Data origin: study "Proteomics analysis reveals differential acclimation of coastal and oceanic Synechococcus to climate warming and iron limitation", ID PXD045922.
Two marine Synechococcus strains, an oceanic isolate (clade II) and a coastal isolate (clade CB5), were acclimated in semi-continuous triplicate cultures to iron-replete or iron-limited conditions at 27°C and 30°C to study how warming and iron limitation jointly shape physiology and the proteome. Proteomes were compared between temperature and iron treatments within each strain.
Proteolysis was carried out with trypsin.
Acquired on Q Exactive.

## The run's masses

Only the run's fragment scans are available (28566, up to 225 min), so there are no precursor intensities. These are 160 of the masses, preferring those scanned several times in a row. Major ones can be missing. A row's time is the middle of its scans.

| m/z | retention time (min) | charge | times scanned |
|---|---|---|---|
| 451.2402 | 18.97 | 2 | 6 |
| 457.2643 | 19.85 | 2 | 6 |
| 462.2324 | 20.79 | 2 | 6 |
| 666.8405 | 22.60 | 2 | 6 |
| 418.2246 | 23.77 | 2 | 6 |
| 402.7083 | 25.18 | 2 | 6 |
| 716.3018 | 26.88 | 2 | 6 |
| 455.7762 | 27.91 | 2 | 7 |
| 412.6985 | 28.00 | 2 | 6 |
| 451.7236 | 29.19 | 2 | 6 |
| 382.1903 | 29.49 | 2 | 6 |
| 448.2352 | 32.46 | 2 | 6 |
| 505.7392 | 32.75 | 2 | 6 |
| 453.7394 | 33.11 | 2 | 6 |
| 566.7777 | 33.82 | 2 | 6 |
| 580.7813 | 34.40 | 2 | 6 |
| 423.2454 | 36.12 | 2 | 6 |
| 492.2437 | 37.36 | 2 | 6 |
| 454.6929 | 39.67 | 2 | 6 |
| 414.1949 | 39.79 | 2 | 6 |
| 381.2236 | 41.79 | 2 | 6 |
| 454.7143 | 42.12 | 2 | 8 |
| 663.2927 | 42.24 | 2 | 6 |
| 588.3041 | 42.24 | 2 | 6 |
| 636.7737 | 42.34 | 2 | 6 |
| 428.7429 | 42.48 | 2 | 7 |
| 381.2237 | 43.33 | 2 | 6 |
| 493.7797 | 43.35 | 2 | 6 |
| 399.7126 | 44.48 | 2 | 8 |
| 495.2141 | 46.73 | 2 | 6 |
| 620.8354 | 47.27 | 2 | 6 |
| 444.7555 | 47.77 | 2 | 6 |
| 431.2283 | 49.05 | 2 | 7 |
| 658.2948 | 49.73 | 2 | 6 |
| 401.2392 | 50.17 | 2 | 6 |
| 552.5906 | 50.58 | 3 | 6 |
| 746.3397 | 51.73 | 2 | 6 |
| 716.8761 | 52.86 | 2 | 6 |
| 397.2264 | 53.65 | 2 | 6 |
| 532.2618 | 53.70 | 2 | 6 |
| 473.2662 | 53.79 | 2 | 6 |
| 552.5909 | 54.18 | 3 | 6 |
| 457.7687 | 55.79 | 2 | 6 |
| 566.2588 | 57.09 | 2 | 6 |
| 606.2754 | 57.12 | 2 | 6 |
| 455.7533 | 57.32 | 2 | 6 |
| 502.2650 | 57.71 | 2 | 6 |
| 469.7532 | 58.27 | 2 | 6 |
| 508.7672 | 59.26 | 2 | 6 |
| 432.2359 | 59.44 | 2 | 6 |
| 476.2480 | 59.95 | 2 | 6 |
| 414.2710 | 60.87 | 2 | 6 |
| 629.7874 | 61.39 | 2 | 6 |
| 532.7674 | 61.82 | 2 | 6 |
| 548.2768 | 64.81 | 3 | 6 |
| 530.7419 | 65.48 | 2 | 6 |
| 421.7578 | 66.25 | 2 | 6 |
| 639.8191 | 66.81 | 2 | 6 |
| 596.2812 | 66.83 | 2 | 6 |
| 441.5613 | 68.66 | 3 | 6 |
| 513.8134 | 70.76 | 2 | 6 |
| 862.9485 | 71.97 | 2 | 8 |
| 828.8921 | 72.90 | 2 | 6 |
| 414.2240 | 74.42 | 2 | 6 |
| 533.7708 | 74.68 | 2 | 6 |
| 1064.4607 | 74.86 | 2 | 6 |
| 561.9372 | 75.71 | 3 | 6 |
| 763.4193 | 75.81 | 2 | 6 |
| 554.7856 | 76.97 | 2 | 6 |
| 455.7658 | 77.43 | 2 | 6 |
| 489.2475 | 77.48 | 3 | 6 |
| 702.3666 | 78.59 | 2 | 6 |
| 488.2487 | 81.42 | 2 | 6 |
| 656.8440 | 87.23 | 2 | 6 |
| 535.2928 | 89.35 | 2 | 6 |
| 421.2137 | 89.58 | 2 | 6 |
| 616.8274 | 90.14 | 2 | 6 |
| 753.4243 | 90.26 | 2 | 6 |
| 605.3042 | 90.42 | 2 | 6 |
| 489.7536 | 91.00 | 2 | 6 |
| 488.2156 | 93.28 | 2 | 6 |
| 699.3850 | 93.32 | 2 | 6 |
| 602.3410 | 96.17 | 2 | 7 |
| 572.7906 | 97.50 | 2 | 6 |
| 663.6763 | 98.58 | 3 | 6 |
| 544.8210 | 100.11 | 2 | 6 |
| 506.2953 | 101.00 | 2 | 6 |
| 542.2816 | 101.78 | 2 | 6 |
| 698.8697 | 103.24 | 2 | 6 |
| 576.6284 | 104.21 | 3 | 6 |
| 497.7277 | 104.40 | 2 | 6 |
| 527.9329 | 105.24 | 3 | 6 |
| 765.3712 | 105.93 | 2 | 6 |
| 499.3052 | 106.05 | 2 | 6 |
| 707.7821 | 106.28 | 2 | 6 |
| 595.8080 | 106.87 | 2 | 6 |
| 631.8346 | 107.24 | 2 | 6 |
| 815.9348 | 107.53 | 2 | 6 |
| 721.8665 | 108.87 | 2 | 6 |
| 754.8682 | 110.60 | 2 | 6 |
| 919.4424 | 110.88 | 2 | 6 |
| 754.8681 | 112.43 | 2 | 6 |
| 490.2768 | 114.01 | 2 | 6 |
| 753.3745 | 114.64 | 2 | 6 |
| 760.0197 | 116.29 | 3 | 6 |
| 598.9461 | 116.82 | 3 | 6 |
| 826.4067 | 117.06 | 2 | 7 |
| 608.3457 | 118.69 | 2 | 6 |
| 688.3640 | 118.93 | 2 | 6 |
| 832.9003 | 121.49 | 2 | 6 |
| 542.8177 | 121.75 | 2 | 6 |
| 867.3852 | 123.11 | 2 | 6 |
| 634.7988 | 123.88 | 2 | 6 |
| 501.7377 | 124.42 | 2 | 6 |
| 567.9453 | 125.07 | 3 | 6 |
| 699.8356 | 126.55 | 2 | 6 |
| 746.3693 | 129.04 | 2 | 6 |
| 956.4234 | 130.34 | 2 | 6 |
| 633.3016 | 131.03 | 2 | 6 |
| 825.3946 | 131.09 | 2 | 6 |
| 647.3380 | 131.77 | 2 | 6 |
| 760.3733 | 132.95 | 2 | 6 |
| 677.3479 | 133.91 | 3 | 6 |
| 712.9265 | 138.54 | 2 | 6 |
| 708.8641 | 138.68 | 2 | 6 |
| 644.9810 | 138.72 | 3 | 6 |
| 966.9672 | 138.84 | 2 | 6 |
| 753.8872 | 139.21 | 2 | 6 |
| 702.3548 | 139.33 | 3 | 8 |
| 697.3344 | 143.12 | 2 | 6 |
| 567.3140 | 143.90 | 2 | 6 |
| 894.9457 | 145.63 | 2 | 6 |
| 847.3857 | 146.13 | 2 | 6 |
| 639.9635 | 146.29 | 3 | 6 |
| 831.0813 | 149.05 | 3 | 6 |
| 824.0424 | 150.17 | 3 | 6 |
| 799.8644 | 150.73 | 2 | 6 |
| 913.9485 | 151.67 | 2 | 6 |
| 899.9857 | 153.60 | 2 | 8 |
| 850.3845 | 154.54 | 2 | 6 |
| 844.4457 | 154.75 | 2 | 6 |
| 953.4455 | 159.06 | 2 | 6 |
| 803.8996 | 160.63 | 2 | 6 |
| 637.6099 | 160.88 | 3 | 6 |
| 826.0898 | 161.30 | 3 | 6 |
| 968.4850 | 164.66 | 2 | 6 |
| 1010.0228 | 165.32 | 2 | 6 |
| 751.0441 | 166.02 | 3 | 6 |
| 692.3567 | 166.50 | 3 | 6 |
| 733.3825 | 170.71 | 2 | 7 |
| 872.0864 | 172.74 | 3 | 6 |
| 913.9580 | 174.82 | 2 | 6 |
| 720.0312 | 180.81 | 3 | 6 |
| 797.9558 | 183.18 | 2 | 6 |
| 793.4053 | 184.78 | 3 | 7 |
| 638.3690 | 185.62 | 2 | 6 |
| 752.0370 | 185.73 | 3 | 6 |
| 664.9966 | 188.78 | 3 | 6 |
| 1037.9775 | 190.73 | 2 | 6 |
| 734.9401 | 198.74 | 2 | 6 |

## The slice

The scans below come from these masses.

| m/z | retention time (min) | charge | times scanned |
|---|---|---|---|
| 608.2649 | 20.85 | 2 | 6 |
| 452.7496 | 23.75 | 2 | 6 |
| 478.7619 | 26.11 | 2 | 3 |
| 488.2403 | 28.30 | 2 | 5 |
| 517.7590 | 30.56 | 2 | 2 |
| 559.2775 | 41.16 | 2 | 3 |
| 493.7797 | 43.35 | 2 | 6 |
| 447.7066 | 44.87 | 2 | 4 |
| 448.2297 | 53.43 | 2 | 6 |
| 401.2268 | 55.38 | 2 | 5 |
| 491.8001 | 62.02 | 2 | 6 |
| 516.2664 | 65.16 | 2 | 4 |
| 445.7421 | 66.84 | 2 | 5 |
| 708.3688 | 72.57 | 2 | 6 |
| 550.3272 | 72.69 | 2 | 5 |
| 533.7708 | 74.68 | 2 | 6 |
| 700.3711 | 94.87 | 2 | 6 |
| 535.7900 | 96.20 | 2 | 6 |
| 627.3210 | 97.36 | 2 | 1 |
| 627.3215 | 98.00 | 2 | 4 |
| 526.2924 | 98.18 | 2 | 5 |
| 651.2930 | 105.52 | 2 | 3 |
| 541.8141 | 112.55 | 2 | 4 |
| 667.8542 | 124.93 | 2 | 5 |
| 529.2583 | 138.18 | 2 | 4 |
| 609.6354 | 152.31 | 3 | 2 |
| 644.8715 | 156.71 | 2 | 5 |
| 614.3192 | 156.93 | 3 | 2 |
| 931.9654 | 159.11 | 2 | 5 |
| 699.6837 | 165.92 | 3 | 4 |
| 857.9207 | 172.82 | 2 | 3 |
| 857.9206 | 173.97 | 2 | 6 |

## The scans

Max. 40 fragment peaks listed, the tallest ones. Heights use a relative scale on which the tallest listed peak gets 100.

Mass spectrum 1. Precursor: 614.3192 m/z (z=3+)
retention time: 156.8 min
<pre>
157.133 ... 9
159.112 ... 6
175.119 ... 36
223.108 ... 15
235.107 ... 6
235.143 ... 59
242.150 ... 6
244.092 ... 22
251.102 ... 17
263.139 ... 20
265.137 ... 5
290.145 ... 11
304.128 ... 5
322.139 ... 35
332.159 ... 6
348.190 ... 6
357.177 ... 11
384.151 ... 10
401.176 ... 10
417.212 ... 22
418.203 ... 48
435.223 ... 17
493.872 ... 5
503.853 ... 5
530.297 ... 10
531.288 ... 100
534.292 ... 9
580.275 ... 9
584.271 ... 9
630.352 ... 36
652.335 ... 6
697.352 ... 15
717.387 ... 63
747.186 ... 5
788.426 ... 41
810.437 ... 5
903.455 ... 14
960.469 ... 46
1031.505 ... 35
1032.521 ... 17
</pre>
Plausible peptides:
1. YVSYALLAGDASVLQDR, very high
Ion assignments:
<pre>
157.133 ... 9 "n/a"
159.112 ... 6 "n/a"
175.119 ... 36 "y1+"
223.108 ... 15 "internal SY-CO"
235.107 ... 6 "internal YA"
235.143 ... 59 "a2+"
242.150 ... 6 "internal LQ"
244.092 ... 22 "internal QD"
251.102 ... 17 "internal SY"
263.139 ... 20 "b2+"
265.137 ... 5 "n/a"
290.145 ... 11 "y2+"
304.128 ... 5 "internal SYA-H2O"
322.139 ... 35 "internal SYA"
332.159 ... 6 "b3-H2O+"
348.190 ... 6 "internal YAL"
357.177 ... 11 "internal LQD"
384.151 ... 10 "n/a"
401.176 ... 10 "y3-NH3+"
417.212 ... 22 "n/a"
418.203 ... 48 "y3+"
435.223 ... 17 "internal SYAL"
493.872 ... 5 "n/a"
503.853 ... 5 "n/a"
530.297 ... 10 "n/a"
531.288 ... 100 "y4+"
534.292 ... 9 "n/a"
580.275 ... 9 "n/a"
584.271 ... 9 "b5+"
630.352 ... 36 "y5+"
652.335 ... 6 "n/a"
697.352 ... 15 "b6+"
717.387 ... 63 "y6+"
747.186 ... 5 "n/a"
788.426 ... 41 "y7+"
810.437 ... 5 "b7+"
903.455 ... 14 "y8+"
960.469 ... 46 "y9+"
1031.505 ... 35 "y10+"
1032.521 ... 17 "n/a"
</pre>

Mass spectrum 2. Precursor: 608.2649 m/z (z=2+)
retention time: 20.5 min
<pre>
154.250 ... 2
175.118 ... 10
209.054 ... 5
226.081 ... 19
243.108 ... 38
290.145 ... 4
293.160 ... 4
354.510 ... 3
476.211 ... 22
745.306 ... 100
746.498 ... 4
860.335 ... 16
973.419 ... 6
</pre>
Plausible peptides:
1. NQIDPGDGEDR, very high
Ion assignments:
<pre>
154.250 ... 2 "n/a"
175.118 ... 10 "y1+"
209.054 ... 5 "n/a"
226.081 ... 19 "b2-NH3+"
243.108 ... 38 "b2+"
290.145 ... 4 "y2+"
293.160 ... 4 "n/a"
354.510 ... 3 "n/a"
476.211 ... 22 "y4+"
745.306 ... 100 "y7+"
746.498 ... 4 "n/a"
860.335 ... 16 "y8+"
973.419 ... 6 "y9+"
</pre>

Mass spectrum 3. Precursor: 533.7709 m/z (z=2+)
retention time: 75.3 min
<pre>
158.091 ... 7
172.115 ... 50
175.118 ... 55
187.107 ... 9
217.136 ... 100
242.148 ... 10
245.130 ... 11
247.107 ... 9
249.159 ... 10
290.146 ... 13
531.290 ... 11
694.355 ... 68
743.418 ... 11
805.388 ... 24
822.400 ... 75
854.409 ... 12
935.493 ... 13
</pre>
Plausible peptides:
1. MLQYQIDR, very high
Ion assignments:
<pre>
158.091 ... 7 "y1-NH3+"
172.115 ... 50 "n/a"
175.118 ... 55 "y1+"
187.107 ... 9 "n/a"
217.136 ... 100 "a2+"
242.148 ... 10 "internal LQ"
245.130 ... 11 "b2+"
247.107 ... 9 "n/a"
249.159 ... 10 "n/a"
290.146 ... 13 "y2+"
531.290 ... 11 "y4+"
694.355 ... 68 "y5+"
743.418 ... 11 "n/a"
805.388 ... 24 "y6-NH3+"
822.400 ... 75 "y6+"
854.409 ... 12 "n/a"
935.493 ... 13 "y7+"
</pre>

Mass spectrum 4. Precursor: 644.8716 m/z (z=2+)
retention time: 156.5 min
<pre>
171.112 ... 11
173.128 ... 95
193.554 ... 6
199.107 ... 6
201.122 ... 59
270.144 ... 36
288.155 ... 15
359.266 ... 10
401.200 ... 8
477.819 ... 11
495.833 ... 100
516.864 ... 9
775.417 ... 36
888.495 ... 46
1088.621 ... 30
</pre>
Plausible peptides:
1. SLSLLEASELVK, high
Ion assignments:
<pre>
171.112 ... 11 "n/a"
173.128 ... 95 "a2+"
193.554 ... 6 "n/a"
199.107 ... 6 "n/a"
201.122 ... 59 "b2+"
270.144 ... 36 "b3-H2O+"
288.155 ... 15 "b3+"
359.266 ... 10 "y3+"
401.200 ... 8 "internal LEAS"
477.819 ... 11 "n/a"
495.833 ... 100 "n/a"
516.864 ... 9 "n/a"
775.417 ... 36 "y7+"
888.495 ... 46 "y8+"
1088.621 ... 30 "y10+"
</pre>

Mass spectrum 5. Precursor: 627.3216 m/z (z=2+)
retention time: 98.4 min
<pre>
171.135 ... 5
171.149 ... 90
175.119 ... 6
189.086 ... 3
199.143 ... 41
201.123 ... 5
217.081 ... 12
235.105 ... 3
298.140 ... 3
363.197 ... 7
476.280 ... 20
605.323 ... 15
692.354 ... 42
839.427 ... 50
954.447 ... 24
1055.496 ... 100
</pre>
Plausible peptides:
1. VVTDFSEITSR, very high
Ion assignments:
<pre>
171.135 ... 5 "n/a"
171.149 ... 90 "a2+"
175.119 ... 6 "y1+"
189.086 ... 3 "internal TS"
199.143 ... 41 "b2+"
201.123 ... 5 "internal VT"
217.081 ... 12 "internal TD"
235.105 ... 3 "internal FS"
298.140 ... 3 "n/a"
363.197 ... 7 "y3+"
476.280 ... 20 "y4+"
605.323 ... 15 "y5+"
692.354 ... 42 "y6+"
839.427 ... 50 "y7+"
954.447 ... 24 "y8+"
1055.496 ... 100 "y9+"
</pre>

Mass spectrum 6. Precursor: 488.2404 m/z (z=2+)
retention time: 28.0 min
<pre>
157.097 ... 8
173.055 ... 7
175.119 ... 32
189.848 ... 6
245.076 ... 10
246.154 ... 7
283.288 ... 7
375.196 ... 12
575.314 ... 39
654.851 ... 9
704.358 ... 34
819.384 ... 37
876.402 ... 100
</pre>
Plausible peptides:
1. VGDESLAER, very high
Ion assignments:
<pre>
157.097 ... 8 "b2+"
173.055 ... 7 "internal GD"
175.119 ... 32 "y1+"
189.848 ... 6 "n/a"
245.076 ... 10 "internal DE"
246.154 ... 7 "n/a"
283.288 ... 7 "n/a"
375.196 ... 12 "y3+"
575.314 ... 39 "y5+"
654.851 ... 9 "n/a"
704.358 ... 34 "y6+"
819.384 ... 37 "y7+"
876.402 ... 100 "y8+"
</pre>

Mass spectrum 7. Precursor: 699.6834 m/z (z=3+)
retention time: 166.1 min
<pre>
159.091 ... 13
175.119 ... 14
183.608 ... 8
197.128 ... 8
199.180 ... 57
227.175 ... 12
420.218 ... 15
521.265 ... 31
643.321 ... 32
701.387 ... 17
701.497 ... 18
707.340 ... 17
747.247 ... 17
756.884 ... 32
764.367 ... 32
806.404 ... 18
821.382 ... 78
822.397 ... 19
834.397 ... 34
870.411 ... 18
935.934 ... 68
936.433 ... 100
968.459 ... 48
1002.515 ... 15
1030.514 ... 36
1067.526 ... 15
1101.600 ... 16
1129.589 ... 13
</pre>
Plausible peptides:
1. LIDQDQVPVVFGGWTSASR + a sodium ion in place of a proton (+21.982 Da) (site open), high
Ion assignments:
<pre>
159.091 ... 13 "imm(W)"
175.119 ... 14 "y1+"
183.608 ... 8 "n/a"
197.128 ... 8 "internal VP"
199.180 ... 57 "a2+"
227.175 ... 12 "b2+"
420.218 ... 15 "y4+"
521.265 ... 31 "y5+"
643.321 ... 32 "n/a"
701.387 ... 17 "n/a"
701.497 ... 18 "n/a"
707.340 ... 17 "y6+"
747.247 ... 17 "n/a"
756.884 ... 32 "n/a"
764.367 ... 32 "y7+"
806.404 ... 18 "a7+"
821.382 ... 78 "y8+"
822.397 ... 19 "n/a"
834.397 ... 34 "b7+"
870.411 ... 18 "n/a"
935.934 ... 68 "y17++"
936.433 ... 100 "y17++ 13C"
968.459 ... 48 "y9+"
1002.515 ... 15 "a9+"
1030.514 ... 36 "b9+"
1067.526 ... 15 "y10+"
1101.600 ... 16 "n/a"
1129.589 ... 13 "b10+"
</pre>

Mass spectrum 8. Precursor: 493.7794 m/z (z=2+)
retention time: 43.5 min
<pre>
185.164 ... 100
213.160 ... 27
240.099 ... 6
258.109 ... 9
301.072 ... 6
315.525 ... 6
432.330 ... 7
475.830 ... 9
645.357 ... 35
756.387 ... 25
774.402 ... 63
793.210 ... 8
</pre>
Plausible peptides:
1. IVEELVER, moderate
Ion assignments:
<pre>
185.164 ... 100 "a2+"
213.160 ... 27 "b2+"
240.099 ... 6 "n/a"
258.109 ... 9 "n/a"
301.072 ... 6 "n/a"
315.525 ... 6 "n/a"
432.330 ... 7 "n/a"
475.830 ... 9 "n/a"
645.357 ... 35 "y5+"
756.387 ... 25 "y6-H2O+"
774.402 ... 63 "y6+"
793.210 ... 8 "n/a"
</pre>

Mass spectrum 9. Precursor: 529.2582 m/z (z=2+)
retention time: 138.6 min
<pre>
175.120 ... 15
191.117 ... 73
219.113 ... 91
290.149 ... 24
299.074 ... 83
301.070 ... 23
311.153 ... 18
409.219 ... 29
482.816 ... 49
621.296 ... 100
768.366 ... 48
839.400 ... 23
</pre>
Plausible peptides:
1. AFAFPDSFR, very high
Ion assignments:
<pre>
175.120 ... 15 "y1+"
191.117 ... 73 "a2+"
219.113 ... 91 "b2+"
290.149 ... 24 "b3+"
299.074 ... 83 "n/a"
301.070 ... 23 "n/a"
311.153 ... 18 "y5++"
409.219 ... 29 "y3+"
482.816 ... 49 "n/a"
621.296 ... 100 "y5+"
768.366 ... 48 "y6+"
839.400 ... 23 "y7+"
</pre>

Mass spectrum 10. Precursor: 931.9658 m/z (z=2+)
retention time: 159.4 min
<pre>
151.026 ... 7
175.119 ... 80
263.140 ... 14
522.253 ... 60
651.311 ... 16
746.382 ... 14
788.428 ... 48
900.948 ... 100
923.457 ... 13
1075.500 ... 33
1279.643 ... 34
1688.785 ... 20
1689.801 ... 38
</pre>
Plausible peptides:
1. YVSYALLAGDASVLQDR plus a sodium ion in place of a proton (+21.982 Da), site not determined, low
Ion assignments:
<pre>
151.026 ... 7 "n/a"
175.119 ... 80 "y1+"
263.140 ... 14 "b2+"
522.253 ... 60 "n/a"
651.311 ... 16 "n/a"
746.382 ... 14 "n/a"
788.428 ... 48 "y7+"
900.948 ... 100 "n/a"
923.457 ... 13 "parent-NH3++"
1075.500 ... 33 "b10+"
1279.643 ... 34 "y12+"
1688.785 ... 20 "b16+"
1689.801 ... 38 "b16+ 13C"
</pre>

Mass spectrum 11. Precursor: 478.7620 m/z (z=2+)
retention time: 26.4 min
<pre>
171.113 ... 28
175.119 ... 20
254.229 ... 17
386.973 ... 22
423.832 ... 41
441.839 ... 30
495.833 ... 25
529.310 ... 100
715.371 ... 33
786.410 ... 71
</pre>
Plausible peptides:
1. AVAGEPIGSR, high
Ion assignments:
<pre>
171.113 ... 28 "b2+"
175.119 ... 20 "y1+"
254.229 ... 17 "n/a"
386.973 ... 22 "n/a"
423.832 ... 41 "n/a"
441.839 ... 30 "n/a"
495.833 ... 25 "n/a"
529.310 ... 100 "y5+"
715.371 ... 33 "y7+"
786.410 ... 71 "y8+"
</pre>

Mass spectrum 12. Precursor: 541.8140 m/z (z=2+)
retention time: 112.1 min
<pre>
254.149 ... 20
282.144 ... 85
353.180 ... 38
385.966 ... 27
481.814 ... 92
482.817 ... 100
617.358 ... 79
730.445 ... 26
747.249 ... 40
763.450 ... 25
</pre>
Plausible peptides:
1. [Gln->pyro-Glu]-QAVALAIASQK, high
Ion assignments:
<pre>
254.149 ... 20 "a3+"
282.144 ... 85 "b3+"
353.180 ... 38 "b4+"
385.966 ... 27 "n/a"
481.814 ... 92 "n/a"
482.817 ... 100 "n/a"
617.358 ... 79 "y6+"
730.445 ... 26 "y7+"
747.249 ... 40 "n/a"
763.450 ... 25 "n/a"
</pre>

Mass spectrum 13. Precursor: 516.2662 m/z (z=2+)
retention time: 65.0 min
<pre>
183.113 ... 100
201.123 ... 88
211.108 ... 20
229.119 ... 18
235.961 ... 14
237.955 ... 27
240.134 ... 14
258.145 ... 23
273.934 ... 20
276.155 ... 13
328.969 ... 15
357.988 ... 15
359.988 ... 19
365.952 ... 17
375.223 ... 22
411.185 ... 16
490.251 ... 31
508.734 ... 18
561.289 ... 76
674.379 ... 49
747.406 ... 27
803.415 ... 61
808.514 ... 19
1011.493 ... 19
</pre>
Plausible peptides:
1. EVELADVEK, very high
Ion assignments:
<pre>
183.113 ... 100 "n/a"
201.123 ... 88 "a2+"
211.108 ... 20 "b2-H2O+"
229.119 ... 18 "b2+"
235.961 ... 14 "n/a"
237.955 ... 27 "n/a"
240.134 ... 14 "n/a"
258.145 ... 23 "y2-H2O+"
273.934 ... 20 "n/a"
276.155 ... 13 "y2+"
328.969 ... 15 "n/a"
357.988 ... 15 "n/a"
359.988 ... 19 "n/a"
365.952 ... 17 "n/a"
375.223 ... 22 "y3+"
411.185 ... 16 "n/a"
490.251 ... 31 "y4+"
508.734 ... 18 "n/a"
561.289 ... 76 "y5+"
674.379 ... 49 "y6+"
747.406 ... 27 "n/a"
803.415 ... 61 "y7+"
808.514 ... 19 "n/a"
1011.493 ... 19 "n/a"
</pre>

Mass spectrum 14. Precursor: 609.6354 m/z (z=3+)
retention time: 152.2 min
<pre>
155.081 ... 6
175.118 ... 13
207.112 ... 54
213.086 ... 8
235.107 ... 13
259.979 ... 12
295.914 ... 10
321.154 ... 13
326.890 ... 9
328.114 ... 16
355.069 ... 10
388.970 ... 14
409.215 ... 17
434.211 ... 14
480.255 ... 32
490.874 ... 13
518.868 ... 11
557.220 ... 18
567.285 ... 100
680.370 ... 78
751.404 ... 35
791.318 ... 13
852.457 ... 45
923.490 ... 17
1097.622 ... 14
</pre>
Plausible peptides: unknown

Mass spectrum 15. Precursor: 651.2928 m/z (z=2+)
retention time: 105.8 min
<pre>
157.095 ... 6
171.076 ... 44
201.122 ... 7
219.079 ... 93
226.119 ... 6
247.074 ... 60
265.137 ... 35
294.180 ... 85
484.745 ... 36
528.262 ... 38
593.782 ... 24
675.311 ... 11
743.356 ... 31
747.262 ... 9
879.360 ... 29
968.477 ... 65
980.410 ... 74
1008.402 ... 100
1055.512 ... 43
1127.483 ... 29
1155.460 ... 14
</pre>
Plausible peptides:
1. DMSPQALNEFK plus a sodium ion in place of a proton (+21.982 Da), site not determined, high
Ion assignments:
<pre>
157.095 ... 6 "n/a"
171.076 ... 44 "n/a"
201.122 ... 7 "n/a"
219.079 ... 93 "a2+"
226.119 ... 6 "internal PQ"
247.074 ... 60 "b2+"
265.137 ... 35 "n/a"
294.180 ... 85 "y2+"
484.745 ... 36 "y8++"
528.262 ... 38 "y9++"
593.782 ... 24 "y10++"
675.311 ... 11 "n/a"
743.356 ... 31 "y6+"
747.262 ... 9 "n/a"
879.360 ... 29 "n/a"
968.477 ... 65 "y8+"
980.410 ... 74 "a9+"
1008.402 ... 100 "b9+"
1055.512 ... 43 "y9+"
1127.483 ... 29 "a10+"
1155.460 ... 14 "b10+"
</pre>

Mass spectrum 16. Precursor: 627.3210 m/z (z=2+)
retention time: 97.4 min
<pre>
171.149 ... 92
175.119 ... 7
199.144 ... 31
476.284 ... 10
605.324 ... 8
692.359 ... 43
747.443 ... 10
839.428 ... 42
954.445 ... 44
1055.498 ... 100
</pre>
The same precursor as scan 5. Shared peaks include that scan's b2+, y1+, y4+, y5+, y6+, y7+, y8+ and y9+.
Plausible peptides:
1. VVTDFSEITSR, very high
Ion assignments:
<pre>
171.149 ... 92 "a2+"
175.119 ... 7 "y1+"
199.144 ... 31 "b2+"
476.284 ... 10 "y4+"
605.324 ... 8 "y5+"
692.359 ... 43 "y6+"
747.443 ... 10 "n/a"
839.428 ... 42 "y7+"
954.445 ... 44 "y8+"
1055.498 ... 100 "y9+"
</pre>

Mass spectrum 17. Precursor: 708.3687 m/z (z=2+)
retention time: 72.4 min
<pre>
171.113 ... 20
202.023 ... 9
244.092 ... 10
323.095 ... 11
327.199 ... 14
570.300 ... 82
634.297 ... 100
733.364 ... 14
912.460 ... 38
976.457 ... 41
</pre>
Plausible peptides:
1. VAVGINEVPSGM[Oxidation]AR, high
Ion assignments:
<pre>
171.113 ... 20 "b2+"
202.023 ... 9 "n/a"
244.092 ... 10 "internal NE"
323.095 ... 11 "n/a"
327.199 ... 14 "b4+"
570.300 ... 82 "y6-CH4SO+"
634.297 ... 100 "y6+"
733.364 ... 14 "y7+"
912.460 ... 38 "n/a"
976.457 ... 41 "y9+"
</pre>

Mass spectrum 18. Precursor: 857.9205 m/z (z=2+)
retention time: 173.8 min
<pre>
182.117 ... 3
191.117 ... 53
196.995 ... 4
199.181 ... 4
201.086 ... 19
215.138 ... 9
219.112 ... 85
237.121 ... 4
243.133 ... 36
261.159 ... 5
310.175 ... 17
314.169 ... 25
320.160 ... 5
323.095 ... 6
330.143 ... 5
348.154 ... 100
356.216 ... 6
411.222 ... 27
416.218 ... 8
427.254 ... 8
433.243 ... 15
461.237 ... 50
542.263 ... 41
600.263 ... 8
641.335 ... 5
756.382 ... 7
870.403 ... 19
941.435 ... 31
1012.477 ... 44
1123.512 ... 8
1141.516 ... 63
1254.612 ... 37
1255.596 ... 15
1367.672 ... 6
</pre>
Plausible peptides:
1. FAELIQ[Deamidated]AADNVMTYK, very high
Ion assignments:
<pre>
182.117 ... 3 "n/a"
191.117 ... 53 "a2+"
196.995 ... 4 "n/a"
199.181 ... 4 "n/a"
201.086 ... 19 "internal AE"
215.138 ... 9 "internal EL-CO"
219.112 ... 85 "b2+"
237.121 ... 4 "n/a"
243.133 ... 36 "internal EL"
261.159 ... 5 "n/a"
310.175 ... 17 "y2+"
314.169 ... 25 "internal AEL"
320.160 ... 5 "a3+"
323.095 ... 6 "n/a"
330.143 ... 5 "b3-H2O+"
348.154 ... 100 "b3+"
356.216 ... 6 "internal ELI"
411.222 ... 27 "y3+"
416.218 ... 8 "n/a"
427.254 ... 8 "internal AELI"
433.243 ... 15 "a4+"
461.237 ... 50 "b4+"
542.263 ... 41 "y4+"
600.263 ... 8 "n/a"
641.335 ... 5 "y5+"
756.382 ... 7 "b7-H2O+"
870.403 ... 19 "y7+"
941.435 ... 31 "y8+"
1012.477 ... 44 "y9+"
1123.512 ... 8 "y10-H2O+"
1141.516 ... 63 "y10+"
1254.612 ... 37 "y11+"
1255.596 ... 15 "n/a"
1367.672 ... 6 "y12+"
</pre>

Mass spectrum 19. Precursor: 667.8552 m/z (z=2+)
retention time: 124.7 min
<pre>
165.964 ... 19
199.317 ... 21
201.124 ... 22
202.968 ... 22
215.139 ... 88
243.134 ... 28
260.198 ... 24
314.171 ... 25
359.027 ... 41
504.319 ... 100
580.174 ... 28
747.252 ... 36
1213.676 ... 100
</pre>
Plausible peptides:
1. ELALM[Oxidation]EQPFIK, high
Ion assignments:
<pre>
165.964 ... 19 "n/a"
199.317 ... 21 "n/a"
201.124 ... 22 "n/a"
202.968 ... 22 "n/a"
215.139 ... 88 "a2+"
243.134 ... 28 "b2+"
260.198 ... 24 "y2+"
314.171 ... 25 "b3+"
359.027 ... 41 "n/a"
504.319 ... 100 "y4+"
580.174 ... 28 "n/a"
747.252 ... 36 "n/a"
1213.676 ... 100 "n/a"
</pre>

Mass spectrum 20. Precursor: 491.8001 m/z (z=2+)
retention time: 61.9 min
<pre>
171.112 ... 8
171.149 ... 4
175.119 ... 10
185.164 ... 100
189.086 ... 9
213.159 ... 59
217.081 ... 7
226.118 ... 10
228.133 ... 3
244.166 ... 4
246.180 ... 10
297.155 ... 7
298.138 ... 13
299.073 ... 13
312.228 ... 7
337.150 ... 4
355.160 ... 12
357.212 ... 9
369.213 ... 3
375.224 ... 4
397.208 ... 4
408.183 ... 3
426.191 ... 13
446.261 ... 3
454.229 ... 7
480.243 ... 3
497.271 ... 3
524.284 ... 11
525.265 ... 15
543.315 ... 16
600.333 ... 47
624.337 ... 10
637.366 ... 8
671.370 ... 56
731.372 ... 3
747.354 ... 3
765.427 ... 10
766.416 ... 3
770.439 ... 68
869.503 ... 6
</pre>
Plausible peptides:
1. LVVAGPAEVK, very high
Ion assignments:
<pre>
171.112 ... 8 "internal VA"
171.149 ... 4 "n/a"
175.119 ... 10 "n/a"
185.164 ... 100 "a2+"
189.086 ... 9 "n/a"
213.159 ... 59 "b2+"
217.081 ... 7 "n/a"
226.118 ... 10 "internal AGP"
228.133 ... 3 "internal VAG"
244.166 ... 4 "n/a"
246.180 ... 10 "y2+"
297.155 ... 7 "internal AGPA"
298.138 ... 13 "internal PAE"
299.073 ... 13 "n/a"
312.228 ... 7 "b3+"
337.150 ... 4 "n/a"
355.160 ... 12 "internal GPAE"
357.212 ... 9 "y3-H2O+"
369.213 ... 3 "n/a"
375.224 ... 4 "y3+"
397.208 ... 4 "internal PAEV"
408.183 ... 3 "n/a"
426.191 ... 13 "n/a"
446.261 ... 3 "y4+"
454.229 ... 7 "n/a"
480.243 ... 3 "n/a"
497.271 ... 3 "n/a"
524.284 ... 11 "n/a"
525.265 ... 15 "n/a"
543.315 ... 16 "y5+"
600.333 ... 47 "y6+"
624.337 ... 10 "n/a"
637.366 ... 8 "n/a"
671.370 ... 56 "y7+"
731.372 ... 3 "n/a"
747.354 ... 3 "n/a"
765.427 ... 10 "n/a"
766.416 ... 3 "n/a"
770.439 ... 68 "y8+"
869.503 ... 6 "y9+"
</pre>

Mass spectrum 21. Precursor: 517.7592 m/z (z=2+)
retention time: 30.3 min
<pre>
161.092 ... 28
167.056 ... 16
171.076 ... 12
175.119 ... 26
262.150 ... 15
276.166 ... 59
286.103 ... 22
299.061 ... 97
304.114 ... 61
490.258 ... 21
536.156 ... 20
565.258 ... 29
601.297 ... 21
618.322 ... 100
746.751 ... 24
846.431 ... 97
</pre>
Plausible peptides:
1. TSDLQEVSR, very high
Ion assignments:
<pre>
161.092 ... 28 "a2+"
167.056 ... 16 "n/a"
171.076 ... 12 "b2-H2O+"
175.119 ... 26 "y1+"
262.150 ... 15 "y2+"
276.166 ... 59 "n/a"
286.103 ... 22 "b3-H2O+"
299.061 ... 97 "n/a"
304.114 ... 61 "b3+"
490.258 ... 21 "y4+"
536.156 ... 20 "n/a"
565.258 ... 29 "n/a"
601.297 ... 21 "y5-NH3+"
618.322 ... 100 "y5+"
746.751 ... 24 "n/a"
846.431 ... 97 "y7+"
</pre>

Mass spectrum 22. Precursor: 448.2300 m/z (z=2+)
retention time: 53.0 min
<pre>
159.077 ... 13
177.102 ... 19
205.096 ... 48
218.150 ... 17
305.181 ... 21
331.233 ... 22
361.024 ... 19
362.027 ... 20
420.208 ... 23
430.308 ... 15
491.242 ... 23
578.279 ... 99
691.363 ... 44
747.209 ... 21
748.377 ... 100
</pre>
Plausible peptides:
1. FGLSAN[Deamidated]SAK, very high
Ion assignments:
<pre>
159.077 ... 13 "internal SA"
177.102 ... 19 "a2+"
205.096 ... 48 "b2+"
218.150 ... 17 "y2+"
305.181 ... 21 "y3+"
331.233 ... 22 "n/a"
361.024 ... 19 "n/a"
362.027 ... 20 "n/a"
420.208 ... 23 "y4+"
430.308 ... 15 "n/a"
491.242 ... 23 "y5+"
578.279 ... 99 "y6+"
691.363 ... 44 "y7+"
747.209 ... 21 "n/a"
748.377 ... 100 "y8+"
</pre>

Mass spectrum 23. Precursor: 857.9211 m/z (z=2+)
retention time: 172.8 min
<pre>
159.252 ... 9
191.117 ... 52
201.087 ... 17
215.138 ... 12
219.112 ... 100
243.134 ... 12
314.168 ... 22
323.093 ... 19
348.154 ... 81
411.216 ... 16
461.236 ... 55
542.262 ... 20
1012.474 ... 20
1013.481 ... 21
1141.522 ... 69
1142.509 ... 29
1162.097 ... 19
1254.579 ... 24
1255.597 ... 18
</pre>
Same precursor as scan 18. The peaks in common include scan 18's b2+, b3+, b4+, y3+, y4+, y9+ and y10+.
Plausible peptides:
1. FAELIQ[Deamidated]AADNVMTYK, very high
Ion assignments:
<pre>
159.252 ... 9 "n/a"
191.117 ... 52 "a2+"
201.087 ... 17 "internal AE"
215.138 ... 12 "internal EL-CO"
219.112 ... 100 "b2+"
243.134 ... 12 "internal EL"
314.168 ... 22 "internal AEL"
323.093 ... 19 "n/a"
348.154 ... 81 "b3+"
411.216 ... 16 "y3+"
461.236 ... 55 "b4+"
542.262 ... 20 "y4+"
1012.474 ... 20 "y9+"
1013.481 ... 21 "y9+ 13C"
1141.522 ... 69 "y10+"
1142.509 ... 29 "n/a"
1162.097 ... 19 "n/a"
1254.579 ... 24 "n/a"
1255.597 ... 18 "n/a"
</pre>

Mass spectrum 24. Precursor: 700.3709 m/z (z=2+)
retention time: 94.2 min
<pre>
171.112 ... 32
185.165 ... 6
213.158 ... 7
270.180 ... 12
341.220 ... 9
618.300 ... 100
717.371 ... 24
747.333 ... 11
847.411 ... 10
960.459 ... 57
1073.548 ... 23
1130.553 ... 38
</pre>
Compared with scan 17, the neutral mass is about 16.00 Da lighter. Shared peaks include scan 17's b2+. Moved by the same mass: scan 17's y6+ to 618.300, y7+ to 717.371, y9+ to 960.459.
Plausible peptides:
1. VAVGINEVPSGMAR, high
Ion assignments:
<pre>
171.112 ... 32 "b2+"
185.165 ... 6 "n/a"
213.158 ... 7 "n/a"
270.180 ... 12 "b3+"
341.220 ... 9 "internal AVGI"
618.300 ... 100 "y6+"
717.371 ... 24 "y7+"
747.333 ... 11 "n/a"
847.411 ... 10 "n/a"
960.459 ... 57 "y9+"
1073.548 ... 23 "y10+"
1130.553 ... 38 "y11+"
</pre>

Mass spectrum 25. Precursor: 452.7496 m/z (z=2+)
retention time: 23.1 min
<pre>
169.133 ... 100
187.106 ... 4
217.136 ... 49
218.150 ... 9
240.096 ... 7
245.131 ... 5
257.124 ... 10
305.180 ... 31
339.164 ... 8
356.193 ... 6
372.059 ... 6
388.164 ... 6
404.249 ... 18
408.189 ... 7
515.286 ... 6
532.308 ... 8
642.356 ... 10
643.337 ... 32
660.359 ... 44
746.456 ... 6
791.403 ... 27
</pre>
Plausible peptides:
1. LMQQVASK, very high
Ion assignments:
<pre>
169.133 ... 100 "n/a"
187.106 ... 4 "n/a"
217.136 ... 49 "a2+"
218.150 ... 9 "n/a"
240.096 ... 7 "n/a"
245.131 ... 5 "b2+"
257.124 ... 10 "internal QQ"
305.180 ... 31 "y3+"
339.164 ... 8 "n/a"
356.193 ... 6 "internal QQV"
372.059 ... 6 "n/a"
388.164 ... 6 "internal MQQ"
404.249 ... 18 "y4+"
408.189 ... 7 "n/a"
515.286 ... 6 "y5-NH3+"
532.308 ... 8 "y5+"
642.356 ... 10 "y6-H2O+"
643.337 ... 32 "y6-NH3+"
660.359 ... 44 "y6+"
746.456 ... 6 "n/a"
791.403 ... 27 "y7+"
</pre>

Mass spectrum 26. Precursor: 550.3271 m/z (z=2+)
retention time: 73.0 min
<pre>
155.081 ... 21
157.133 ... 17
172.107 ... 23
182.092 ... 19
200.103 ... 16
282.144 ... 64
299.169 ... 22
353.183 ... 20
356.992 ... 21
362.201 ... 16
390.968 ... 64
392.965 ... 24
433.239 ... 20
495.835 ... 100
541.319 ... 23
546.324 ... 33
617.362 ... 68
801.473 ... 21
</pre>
Plausible peptides:
1. QAVALAIASQK, very high
Ion assignments:
<pre>
155.081 ... 21 "n/a"
157.133 ... 17 "n/a"
172.107 ... 23 "a2+"
182.092 ... 19 "b2-H2O+"
200.103 ... 16 "b2+"
282.144 ... 64 "b3-NH3+"
299.169 ... 22 "b3+"
353.183 ... 20 "b4-NH3+"
356.992 ... 21 "n/a"
362.201 ... 16 "y3+"
390.968 ... 64 "n/a"
392.965 ... 24 "n/a"
433.239 ... 20 "y4+"
495.835 ... 100 "n/a"
541.319 ... 23 "parent-H2O++"
546.324 ... 33 "y5+"
617.362 ... 68 "y6+"
801.473 ... 21 "y8+"
</pre>

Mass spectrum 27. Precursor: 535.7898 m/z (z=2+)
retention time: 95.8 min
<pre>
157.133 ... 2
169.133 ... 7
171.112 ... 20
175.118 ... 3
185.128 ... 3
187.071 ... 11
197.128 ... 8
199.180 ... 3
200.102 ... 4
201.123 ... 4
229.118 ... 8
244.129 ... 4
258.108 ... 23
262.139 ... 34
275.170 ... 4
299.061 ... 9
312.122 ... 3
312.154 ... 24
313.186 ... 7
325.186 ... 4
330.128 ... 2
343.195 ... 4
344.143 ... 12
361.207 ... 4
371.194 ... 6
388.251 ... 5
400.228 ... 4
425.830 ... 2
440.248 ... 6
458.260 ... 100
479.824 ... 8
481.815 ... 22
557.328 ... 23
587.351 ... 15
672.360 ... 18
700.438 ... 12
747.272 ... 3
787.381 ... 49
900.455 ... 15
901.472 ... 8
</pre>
Plausible peptides:
1. GLIDDVPVDK, very high
Ion assignments:
<pre>
157.133 ... 2 "n/a"
169.133 ... 7 "internal VP-CO"
171.112 ... 20 "b2+"
175.118 ... 3 "n/a"
185.128 ... 3 "n/a"
187.071 ... 11 "n/a"
197.128 ... 8 "internal VP"
199.180 ... 3 "n/a"
200.102 ... 4 "n/a"
201.123 ... 4 "internal ID-CO"
229.118 ... 8 "internal ID"
244.129 ... 4 "y2-H2O+"
258.108 ... 23 "n/a"
262.139 ... 34 "y2+"
275.170 ... 4 "n/a"
299.061 ... 9 "n/a"
312.122 ... 3 "n/a"
312.154 ... 24 "internal DVP"
313.186 ... 7 "n/a"
325.186 ... 4 "n/a"
330.128 ... 2 "internal DDV"
343.195 ... 4 "y3-H2O+"
344.143 ... 12 "internal IDD"
361.207 ... 4 "y3+"
371.194 ... 6 "n/a"
388.251 ... 5 "n/a"
400.228 ... 4 "n/a"
425.830 ... 2 "n/a"
440.248 ... 6 "y4-H2O+"
458.260 ... 100 "y4+"
479.824 ... 8 "n/a"
481.815 ... 22 "n/a"
557.328 ... 23 "y5+"
587.351 ... 15 "n/a"
672.360 ... 18 "y6+"
700.438 ... 12 "n/a"
747.272 ... 3 "n/a"
787.381 ... 49 "y7+"
900.455 ... 15 "n/a"
901.472 ... 8 "n/a"
</pre>
Apparently also in the isolation window: ADALIAQLQK [z=2] - b2+ 187.071, b3+ 258.108, y2+ 275.170, b4+ 371.194, y3+ 388.251, y5+ 587.351, y6+ 700.438

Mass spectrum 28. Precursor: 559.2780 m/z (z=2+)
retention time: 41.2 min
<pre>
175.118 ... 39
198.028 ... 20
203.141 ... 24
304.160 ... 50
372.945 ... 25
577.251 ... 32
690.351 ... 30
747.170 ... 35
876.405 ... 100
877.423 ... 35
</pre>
Plausible peptides:
1. LQDAISADER, very high
Ion assignments:
<pre>
175.118 ... 39 "y1+"
198.028 ... 20 "n/a"
203.141 ... 24 "n/a"
304.160 ... 50 "y2+"
372.945 ... 25 "n/a"
577.251 ... 32 "y5+"
690.351 ... 30 "n/a"
747.170 ... 35 "n/a"
876.405 ... 100 "y8+"
877.423 ... 35 "n/a"
</pre>

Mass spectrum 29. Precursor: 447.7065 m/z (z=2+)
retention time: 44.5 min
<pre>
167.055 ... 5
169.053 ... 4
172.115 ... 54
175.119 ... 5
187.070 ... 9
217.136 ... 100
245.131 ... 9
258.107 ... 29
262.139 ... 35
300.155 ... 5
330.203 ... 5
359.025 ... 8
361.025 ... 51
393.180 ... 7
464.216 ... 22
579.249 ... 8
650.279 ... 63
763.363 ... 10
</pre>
Plausible peptides:
1. MIADAMDK, very high
Ion assignments:
<pre>
167.055 ... 5 "n/a"
169.053 ... 4 "n/a"
172.115 ... 54 "n/a"
175.119 ... 5 "n/a"
187.070 ... 9 "internal AD"
217.136 ... 100 "a2+"
245.131 ... 9 "b2+"
258.107 ... 29 "internal ADA"
262.139 ... 35 "y2+"
300.155 ... 5 "internal IAD"
330.203 ... 5 "n/a"
359.025 ... 8 "n/a"
361.025 ... 51 "n/a"
393.180 ... 7 "y3+"
464.216 ... 22 "y4+"
579.249 ... 8 "n/a"
650.279 ... 63 "y6+"
763.363 ... 10 "y7+"
</pre>

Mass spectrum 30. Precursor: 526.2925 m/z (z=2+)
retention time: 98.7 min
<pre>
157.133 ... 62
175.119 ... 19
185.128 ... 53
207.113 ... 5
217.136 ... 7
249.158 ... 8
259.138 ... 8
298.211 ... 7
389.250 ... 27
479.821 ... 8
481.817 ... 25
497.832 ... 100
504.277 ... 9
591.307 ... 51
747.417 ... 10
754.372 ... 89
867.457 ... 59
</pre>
Plausible peptides:
1. ALLYSDITR, very high
Ion assignments:
<pre>
157.133 ... 62 "a2+"
175.119 ... 19 "y1+"
185.128 ... 53 "b2+"
207.113 ... 5 "n/a"
217.136 ... 7 "n/a"
249.158 ... 8 "n/a"
259.138 ... 8 "y2-NH3+"
298.211 ... 7 "b3+"
389.250 ... 27 "y3+"
479.821 ... 8 "n/a"
481.817 ... 25 "n/a"
497.832 ... 100 "n/a"
504.277 ... 9 "y4+"
591.307 ... 51 "y5+"
747.417 ... 10 "n/a"
754.372 ... 89 "y6+"
867.457 ... 59 "y7+"
</pre>

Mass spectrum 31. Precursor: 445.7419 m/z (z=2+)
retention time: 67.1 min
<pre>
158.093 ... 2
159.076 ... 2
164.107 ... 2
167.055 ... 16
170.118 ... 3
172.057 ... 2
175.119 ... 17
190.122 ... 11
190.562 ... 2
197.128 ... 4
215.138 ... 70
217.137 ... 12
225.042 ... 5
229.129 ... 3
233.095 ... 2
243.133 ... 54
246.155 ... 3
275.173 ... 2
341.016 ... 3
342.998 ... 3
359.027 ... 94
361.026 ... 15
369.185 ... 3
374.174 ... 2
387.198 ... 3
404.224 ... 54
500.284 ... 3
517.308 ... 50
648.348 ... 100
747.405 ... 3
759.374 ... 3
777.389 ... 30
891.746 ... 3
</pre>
Plausible peptides:
1. IEMLGTAR, low
2. LEMLGTAR, low
Ion assignments (best match):
<pre>
158.093 ... 2 "y1-NH3+"
159.076 ... 2 "internal GT"
164.107 ... 2 "n/a"
167.055 ... 16 "n/a"
170.118 ... 3 "n/a"
172.057 ... 2 "n/a"
175.119 ... 17 "y1+"
190.122 ... 11 "n/a"
190.562 ... 2 "n/a"
197.128 ... 4 "n/a"
215.138 ... 70 "a2+"
217.137 ... 12 "n/a"
225.042 ... 5 "n/a"
229.129 ... 3 "y2-NH3+"
233.095 ... 2 "n/a"
243.133 ... 54 "b2+"
246.155 ... 3 "y2+"
275.173 ... 2 "n/a"
341.016 ... 3 "n/a"
342.998 ... 3 "n/a"
359.027 ... 94 "n/a"
361.026 ... 15 "n/a"
369.185 ... 3 "n/a"
374.174 ... 2 "b3+"
387.198 ... 3 "y4-NH3+"
404.224 ... 54 "y4+"
500.284 ... 3 "y5-NH3+"
517.308 ... 50 "y5+"
648.348 ... 100 "y6+"
747.405 ... 3 "n/a"
759.374 ... 3 "y7-H2O+"
777.389 ... 30 "y7+"
891.746 ... 3 "n/a"
</pre>

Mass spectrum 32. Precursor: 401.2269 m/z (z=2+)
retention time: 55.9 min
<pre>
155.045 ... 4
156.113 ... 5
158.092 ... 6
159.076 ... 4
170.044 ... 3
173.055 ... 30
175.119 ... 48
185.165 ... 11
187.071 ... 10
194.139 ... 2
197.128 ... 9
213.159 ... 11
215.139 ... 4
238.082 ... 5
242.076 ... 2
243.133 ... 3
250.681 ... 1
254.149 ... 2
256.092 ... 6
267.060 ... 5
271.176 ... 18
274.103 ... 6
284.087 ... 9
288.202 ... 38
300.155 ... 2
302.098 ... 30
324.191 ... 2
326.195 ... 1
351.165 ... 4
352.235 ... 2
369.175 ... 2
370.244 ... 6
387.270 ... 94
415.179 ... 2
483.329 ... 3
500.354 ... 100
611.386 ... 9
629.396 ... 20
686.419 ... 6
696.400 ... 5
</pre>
Plausible peptides:
1. DGEIVLR, very high
Ion assignments:
<pre>
155.045 ... 4 "b2-H2O+"
156.113 ... 5 "n/a"
158.092 ... 6 "y1-NH3+"
159.076 ... 4 "internal GE-CO"
170.044 ... 3 "n/a"
173.055 ... 30 "b2+"
175.119 ... 48 "y1+"
185.165 ... 11 "internal IV-CO"
187.071 ... 10 "internal GE"
194.139 ... 2 "n/a"
197.128 ... 9 "n/a"
213.159 ... 11 "internal IV"
215.139 ... 4 "internal EI-CO"
238.082 ... 5 "n/a"
242.076 ... 2 "n/a"
243.133 ... 3 "internal EI"
250.681 ... 1 "y4++"
254.149 ... 2 "n/a"
256.092 ... 6 "n/a"
267.060 ... 5 "n/a"
271.176 ... 18 "y2-NH3+"
274.103 ... 6 "a3+"
284.087 ... 9 "b3-H2O+"
288.202 ... 38 "y2+"
300.155 ... 2 "internal GEI"
302.098 ... 30 "b3+"
324.191 ... 2 "n/a"
326.195 ... 1 "n/a"
351.165 ... 4 "n/a"
352.235 ... 2 "n/a"
369.175 ... 2 "n/a"
370.244 ... 6 "y3-NH3+"
387.270 ... 94 "y3+"
415.179 ... 2 "b4+"
483.329 ... 3 "y4-NH3+"
500.354 ... 100 "y4+"
611.386 ... 9 "y5-H2O+"
629.396 ... 20 "y5+"
686.419 ... 6 "y6+"
696.400 ... 5 "n/a"
</pre>

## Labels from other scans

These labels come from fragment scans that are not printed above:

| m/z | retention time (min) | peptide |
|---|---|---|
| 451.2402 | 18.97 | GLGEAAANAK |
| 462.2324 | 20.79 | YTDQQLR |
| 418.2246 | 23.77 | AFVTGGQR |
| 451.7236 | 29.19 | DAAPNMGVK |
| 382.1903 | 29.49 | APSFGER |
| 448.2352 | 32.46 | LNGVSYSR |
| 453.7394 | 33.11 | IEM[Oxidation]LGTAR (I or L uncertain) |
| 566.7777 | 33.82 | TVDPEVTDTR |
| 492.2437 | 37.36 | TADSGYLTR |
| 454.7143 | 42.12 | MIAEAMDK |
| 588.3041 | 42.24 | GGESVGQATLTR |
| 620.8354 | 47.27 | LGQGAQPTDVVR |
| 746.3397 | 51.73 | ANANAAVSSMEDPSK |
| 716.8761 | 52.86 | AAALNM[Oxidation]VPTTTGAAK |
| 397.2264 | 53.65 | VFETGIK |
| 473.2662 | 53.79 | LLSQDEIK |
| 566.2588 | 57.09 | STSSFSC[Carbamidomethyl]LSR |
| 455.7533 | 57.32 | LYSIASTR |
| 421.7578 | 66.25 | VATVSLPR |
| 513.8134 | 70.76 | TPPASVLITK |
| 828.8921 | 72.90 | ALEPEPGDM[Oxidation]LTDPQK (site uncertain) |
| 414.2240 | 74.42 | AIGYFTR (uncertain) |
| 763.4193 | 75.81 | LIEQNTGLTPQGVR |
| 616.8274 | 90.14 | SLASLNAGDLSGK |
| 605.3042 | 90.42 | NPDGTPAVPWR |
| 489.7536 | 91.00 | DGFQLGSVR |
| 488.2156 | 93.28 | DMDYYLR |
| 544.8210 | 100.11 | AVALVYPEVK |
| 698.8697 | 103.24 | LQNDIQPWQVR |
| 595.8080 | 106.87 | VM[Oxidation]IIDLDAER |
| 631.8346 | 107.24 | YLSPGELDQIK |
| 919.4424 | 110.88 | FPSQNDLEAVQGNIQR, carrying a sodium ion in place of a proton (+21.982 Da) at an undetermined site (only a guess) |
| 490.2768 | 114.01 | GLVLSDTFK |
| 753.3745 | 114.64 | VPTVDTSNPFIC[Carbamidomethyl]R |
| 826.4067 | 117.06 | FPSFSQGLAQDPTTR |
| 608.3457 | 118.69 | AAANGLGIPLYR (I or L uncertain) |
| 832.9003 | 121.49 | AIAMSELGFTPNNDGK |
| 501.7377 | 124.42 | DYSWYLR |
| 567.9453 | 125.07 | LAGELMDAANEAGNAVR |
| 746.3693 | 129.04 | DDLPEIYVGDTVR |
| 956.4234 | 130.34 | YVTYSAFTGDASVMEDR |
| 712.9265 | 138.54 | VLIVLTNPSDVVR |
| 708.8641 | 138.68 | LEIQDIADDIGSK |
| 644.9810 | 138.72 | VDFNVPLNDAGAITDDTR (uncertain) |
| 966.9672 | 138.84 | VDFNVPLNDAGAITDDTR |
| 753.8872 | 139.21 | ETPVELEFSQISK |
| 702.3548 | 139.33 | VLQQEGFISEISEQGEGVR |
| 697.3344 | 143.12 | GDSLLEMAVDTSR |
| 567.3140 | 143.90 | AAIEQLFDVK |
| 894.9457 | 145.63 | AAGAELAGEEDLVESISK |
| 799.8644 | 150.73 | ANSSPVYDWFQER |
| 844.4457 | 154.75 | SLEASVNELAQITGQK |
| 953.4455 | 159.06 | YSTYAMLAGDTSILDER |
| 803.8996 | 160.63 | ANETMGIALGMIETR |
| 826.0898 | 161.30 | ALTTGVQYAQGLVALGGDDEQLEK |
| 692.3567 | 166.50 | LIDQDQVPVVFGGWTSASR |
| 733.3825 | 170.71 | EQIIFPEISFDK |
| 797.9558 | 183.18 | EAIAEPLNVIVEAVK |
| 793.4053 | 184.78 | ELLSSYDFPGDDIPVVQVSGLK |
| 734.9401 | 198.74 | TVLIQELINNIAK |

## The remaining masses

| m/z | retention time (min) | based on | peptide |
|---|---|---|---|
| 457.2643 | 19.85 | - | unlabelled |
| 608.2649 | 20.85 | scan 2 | NQIDPGDGEDR |
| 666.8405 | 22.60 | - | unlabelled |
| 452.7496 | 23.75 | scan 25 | LMQQVASK |
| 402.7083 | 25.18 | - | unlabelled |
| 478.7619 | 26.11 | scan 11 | AVAGEPIGSR |
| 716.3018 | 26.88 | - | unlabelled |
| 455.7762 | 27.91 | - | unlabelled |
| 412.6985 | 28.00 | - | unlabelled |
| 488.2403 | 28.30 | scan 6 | VGDESLAER |
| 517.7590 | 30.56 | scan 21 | TSDLQEVSR |
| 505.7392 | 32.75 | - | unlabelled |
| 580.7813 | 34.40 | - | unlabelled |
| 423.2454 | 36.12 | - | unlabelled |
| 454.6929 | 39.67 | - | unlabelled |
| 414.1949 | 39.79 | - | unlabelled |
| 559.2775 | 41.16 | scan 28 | LQDAISADER |
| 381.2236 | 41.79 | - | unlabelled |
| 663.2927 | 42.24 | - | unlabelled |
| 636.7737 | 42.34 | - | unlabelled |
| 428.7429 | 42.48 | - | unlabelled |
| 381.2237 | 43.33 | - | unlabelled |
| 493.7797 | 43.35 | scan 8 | IVEELVER (uncertain) |
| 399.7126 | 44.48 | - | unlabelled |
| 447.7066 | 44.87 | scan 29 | MIADAMDK |
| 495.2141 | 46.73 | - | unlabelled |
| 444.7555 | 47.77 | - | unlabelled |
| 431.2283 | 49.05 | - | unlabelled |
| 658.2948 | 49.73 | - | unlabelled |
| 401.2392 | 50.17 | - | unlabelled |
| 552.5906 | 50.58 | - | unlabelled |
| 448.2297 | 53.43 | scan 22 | FGLSAN[Deamidated]SAK |
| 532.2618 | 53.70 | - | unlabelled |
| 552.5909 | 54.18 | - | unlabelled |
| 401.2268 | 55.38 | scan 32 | DGEIVLR |
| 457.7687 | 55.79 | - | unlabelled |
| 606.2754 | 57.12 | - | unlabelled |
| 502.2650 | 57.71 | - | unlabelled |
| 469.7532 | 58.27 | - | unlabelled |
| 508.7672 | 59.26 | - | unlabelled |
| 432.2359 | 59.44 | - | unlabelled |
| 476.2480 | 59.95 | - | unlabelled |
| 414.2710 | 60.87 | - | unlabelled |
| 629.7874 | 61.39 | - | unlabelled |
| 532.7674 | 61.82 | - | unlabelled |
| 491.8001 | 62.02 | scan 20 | LVVAGPAEVK |
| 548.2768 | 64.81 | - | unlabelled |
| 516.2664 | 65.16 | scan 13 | EVELADVEK |
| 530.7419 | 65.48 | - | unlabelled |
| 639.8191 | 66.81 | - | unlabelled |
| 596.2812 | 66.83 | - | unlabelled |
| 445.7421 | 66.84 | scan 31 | IEMLGTAR (I or L uncertain) |
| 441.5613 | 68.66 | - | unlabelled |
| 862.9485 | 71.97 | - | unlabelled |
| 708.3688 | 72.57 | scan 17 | VAVGINEVPSGM[Oxidation]AR |
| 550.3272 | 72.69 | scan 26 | QAVALAIASQK |
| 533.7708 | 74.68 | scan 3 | MLQYQIDR |
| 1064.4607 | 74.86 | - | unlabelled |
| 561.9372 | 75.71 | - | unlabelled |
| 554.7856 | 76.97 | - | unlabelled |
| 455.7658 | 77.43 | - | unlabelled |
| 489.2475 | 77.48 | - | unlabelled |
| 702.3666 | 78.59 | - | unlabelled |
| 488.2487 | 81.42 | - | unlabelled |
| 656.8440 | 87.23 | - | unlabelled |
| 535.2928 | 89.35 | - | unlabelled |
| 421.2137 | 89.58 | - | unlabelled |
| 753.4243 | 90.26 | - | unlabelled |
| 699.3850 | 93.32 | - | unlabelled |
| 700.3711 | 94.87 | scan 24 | VAVGINEVPSGMAR |
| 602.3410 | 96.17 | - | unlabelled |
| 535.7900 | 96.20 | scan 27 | GLIDDVPVDK |
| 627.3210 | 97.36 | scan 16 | VVTDFSEITSR |
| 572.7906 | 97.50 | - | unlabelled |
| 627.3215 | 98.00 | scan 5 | VVTDFSEITSR |
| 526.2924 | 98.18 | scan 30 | ALLYSDITR |
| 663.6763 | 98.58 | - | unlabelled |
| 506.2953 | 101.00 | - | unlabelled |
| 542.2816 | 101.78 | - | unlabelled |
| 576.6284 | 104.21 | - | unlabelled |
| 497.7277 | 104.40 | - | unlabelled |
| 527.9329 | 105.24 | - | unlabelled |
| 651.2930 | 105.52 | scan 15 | DMSPQALNEFK with a sodium ion in place of a proton (+21.982 Da) (unlocalised) |
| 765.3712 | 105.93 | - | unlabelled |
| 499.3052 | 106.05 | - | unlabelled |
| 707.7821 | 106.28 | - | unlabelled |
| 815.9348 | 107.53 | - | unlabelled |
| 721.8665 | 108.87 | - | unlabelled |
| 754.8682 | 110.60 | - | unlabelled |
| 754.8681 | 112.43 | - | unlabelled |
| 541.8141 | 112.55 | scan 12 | [Gln->pyro-Glu]-QAVALAIASQK |
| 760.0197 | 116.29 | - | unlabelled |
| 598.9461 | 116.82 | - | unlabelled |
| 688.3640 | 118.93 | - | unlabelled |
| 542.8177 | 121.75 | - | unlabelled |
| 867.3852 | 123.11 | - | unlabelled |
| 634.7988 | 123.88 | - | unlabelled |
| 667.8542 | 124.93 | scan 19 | ELALM[Oxidation]EQPFIK |
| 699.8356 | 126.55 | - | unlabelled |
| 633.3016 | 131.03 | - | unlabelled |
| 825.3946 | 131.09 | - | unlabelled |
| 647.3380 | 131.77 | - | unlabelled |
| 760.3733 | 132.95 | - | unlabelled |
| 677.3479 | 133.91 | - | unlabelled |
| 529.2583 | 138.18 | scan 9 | AFAFPDSFR |
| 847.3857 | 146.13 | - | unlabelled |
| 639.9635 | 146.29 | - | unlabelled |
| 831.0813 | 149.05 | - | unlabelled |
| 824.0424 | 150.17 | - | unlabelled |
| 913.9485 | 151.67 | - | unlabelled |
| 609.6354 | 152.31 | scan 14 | unlabelled |
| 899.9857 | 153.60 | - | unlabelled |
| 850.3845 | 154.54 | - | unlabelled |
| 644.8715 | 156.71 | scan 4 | SLSLLEASELVK |
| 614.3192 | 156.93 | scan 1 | YVSYALLAGDASVLQDR |
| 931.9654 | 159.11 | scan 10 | YVSYALLAGDASVLQDR + a sodium ion in place of a proton (+21.982 Da) (site open) (only a guess) |
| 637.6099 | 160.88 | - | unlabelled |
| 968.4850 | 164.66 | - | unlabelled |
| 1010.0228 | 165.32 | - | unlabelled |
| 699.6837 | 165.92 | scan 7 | LIDQDQVPVVFGGWTSASR plus a sodium ion in place of a proton (+21.982 Da), site not determined |
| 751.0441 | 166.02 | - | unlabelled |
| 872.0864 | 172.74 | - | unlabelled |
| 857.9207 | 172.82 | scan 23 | FAELIQ[Deamidated]AADNVMTYK |
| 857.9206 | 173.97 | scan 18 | FAELIQ[Deamidated]AADNVMTYK |
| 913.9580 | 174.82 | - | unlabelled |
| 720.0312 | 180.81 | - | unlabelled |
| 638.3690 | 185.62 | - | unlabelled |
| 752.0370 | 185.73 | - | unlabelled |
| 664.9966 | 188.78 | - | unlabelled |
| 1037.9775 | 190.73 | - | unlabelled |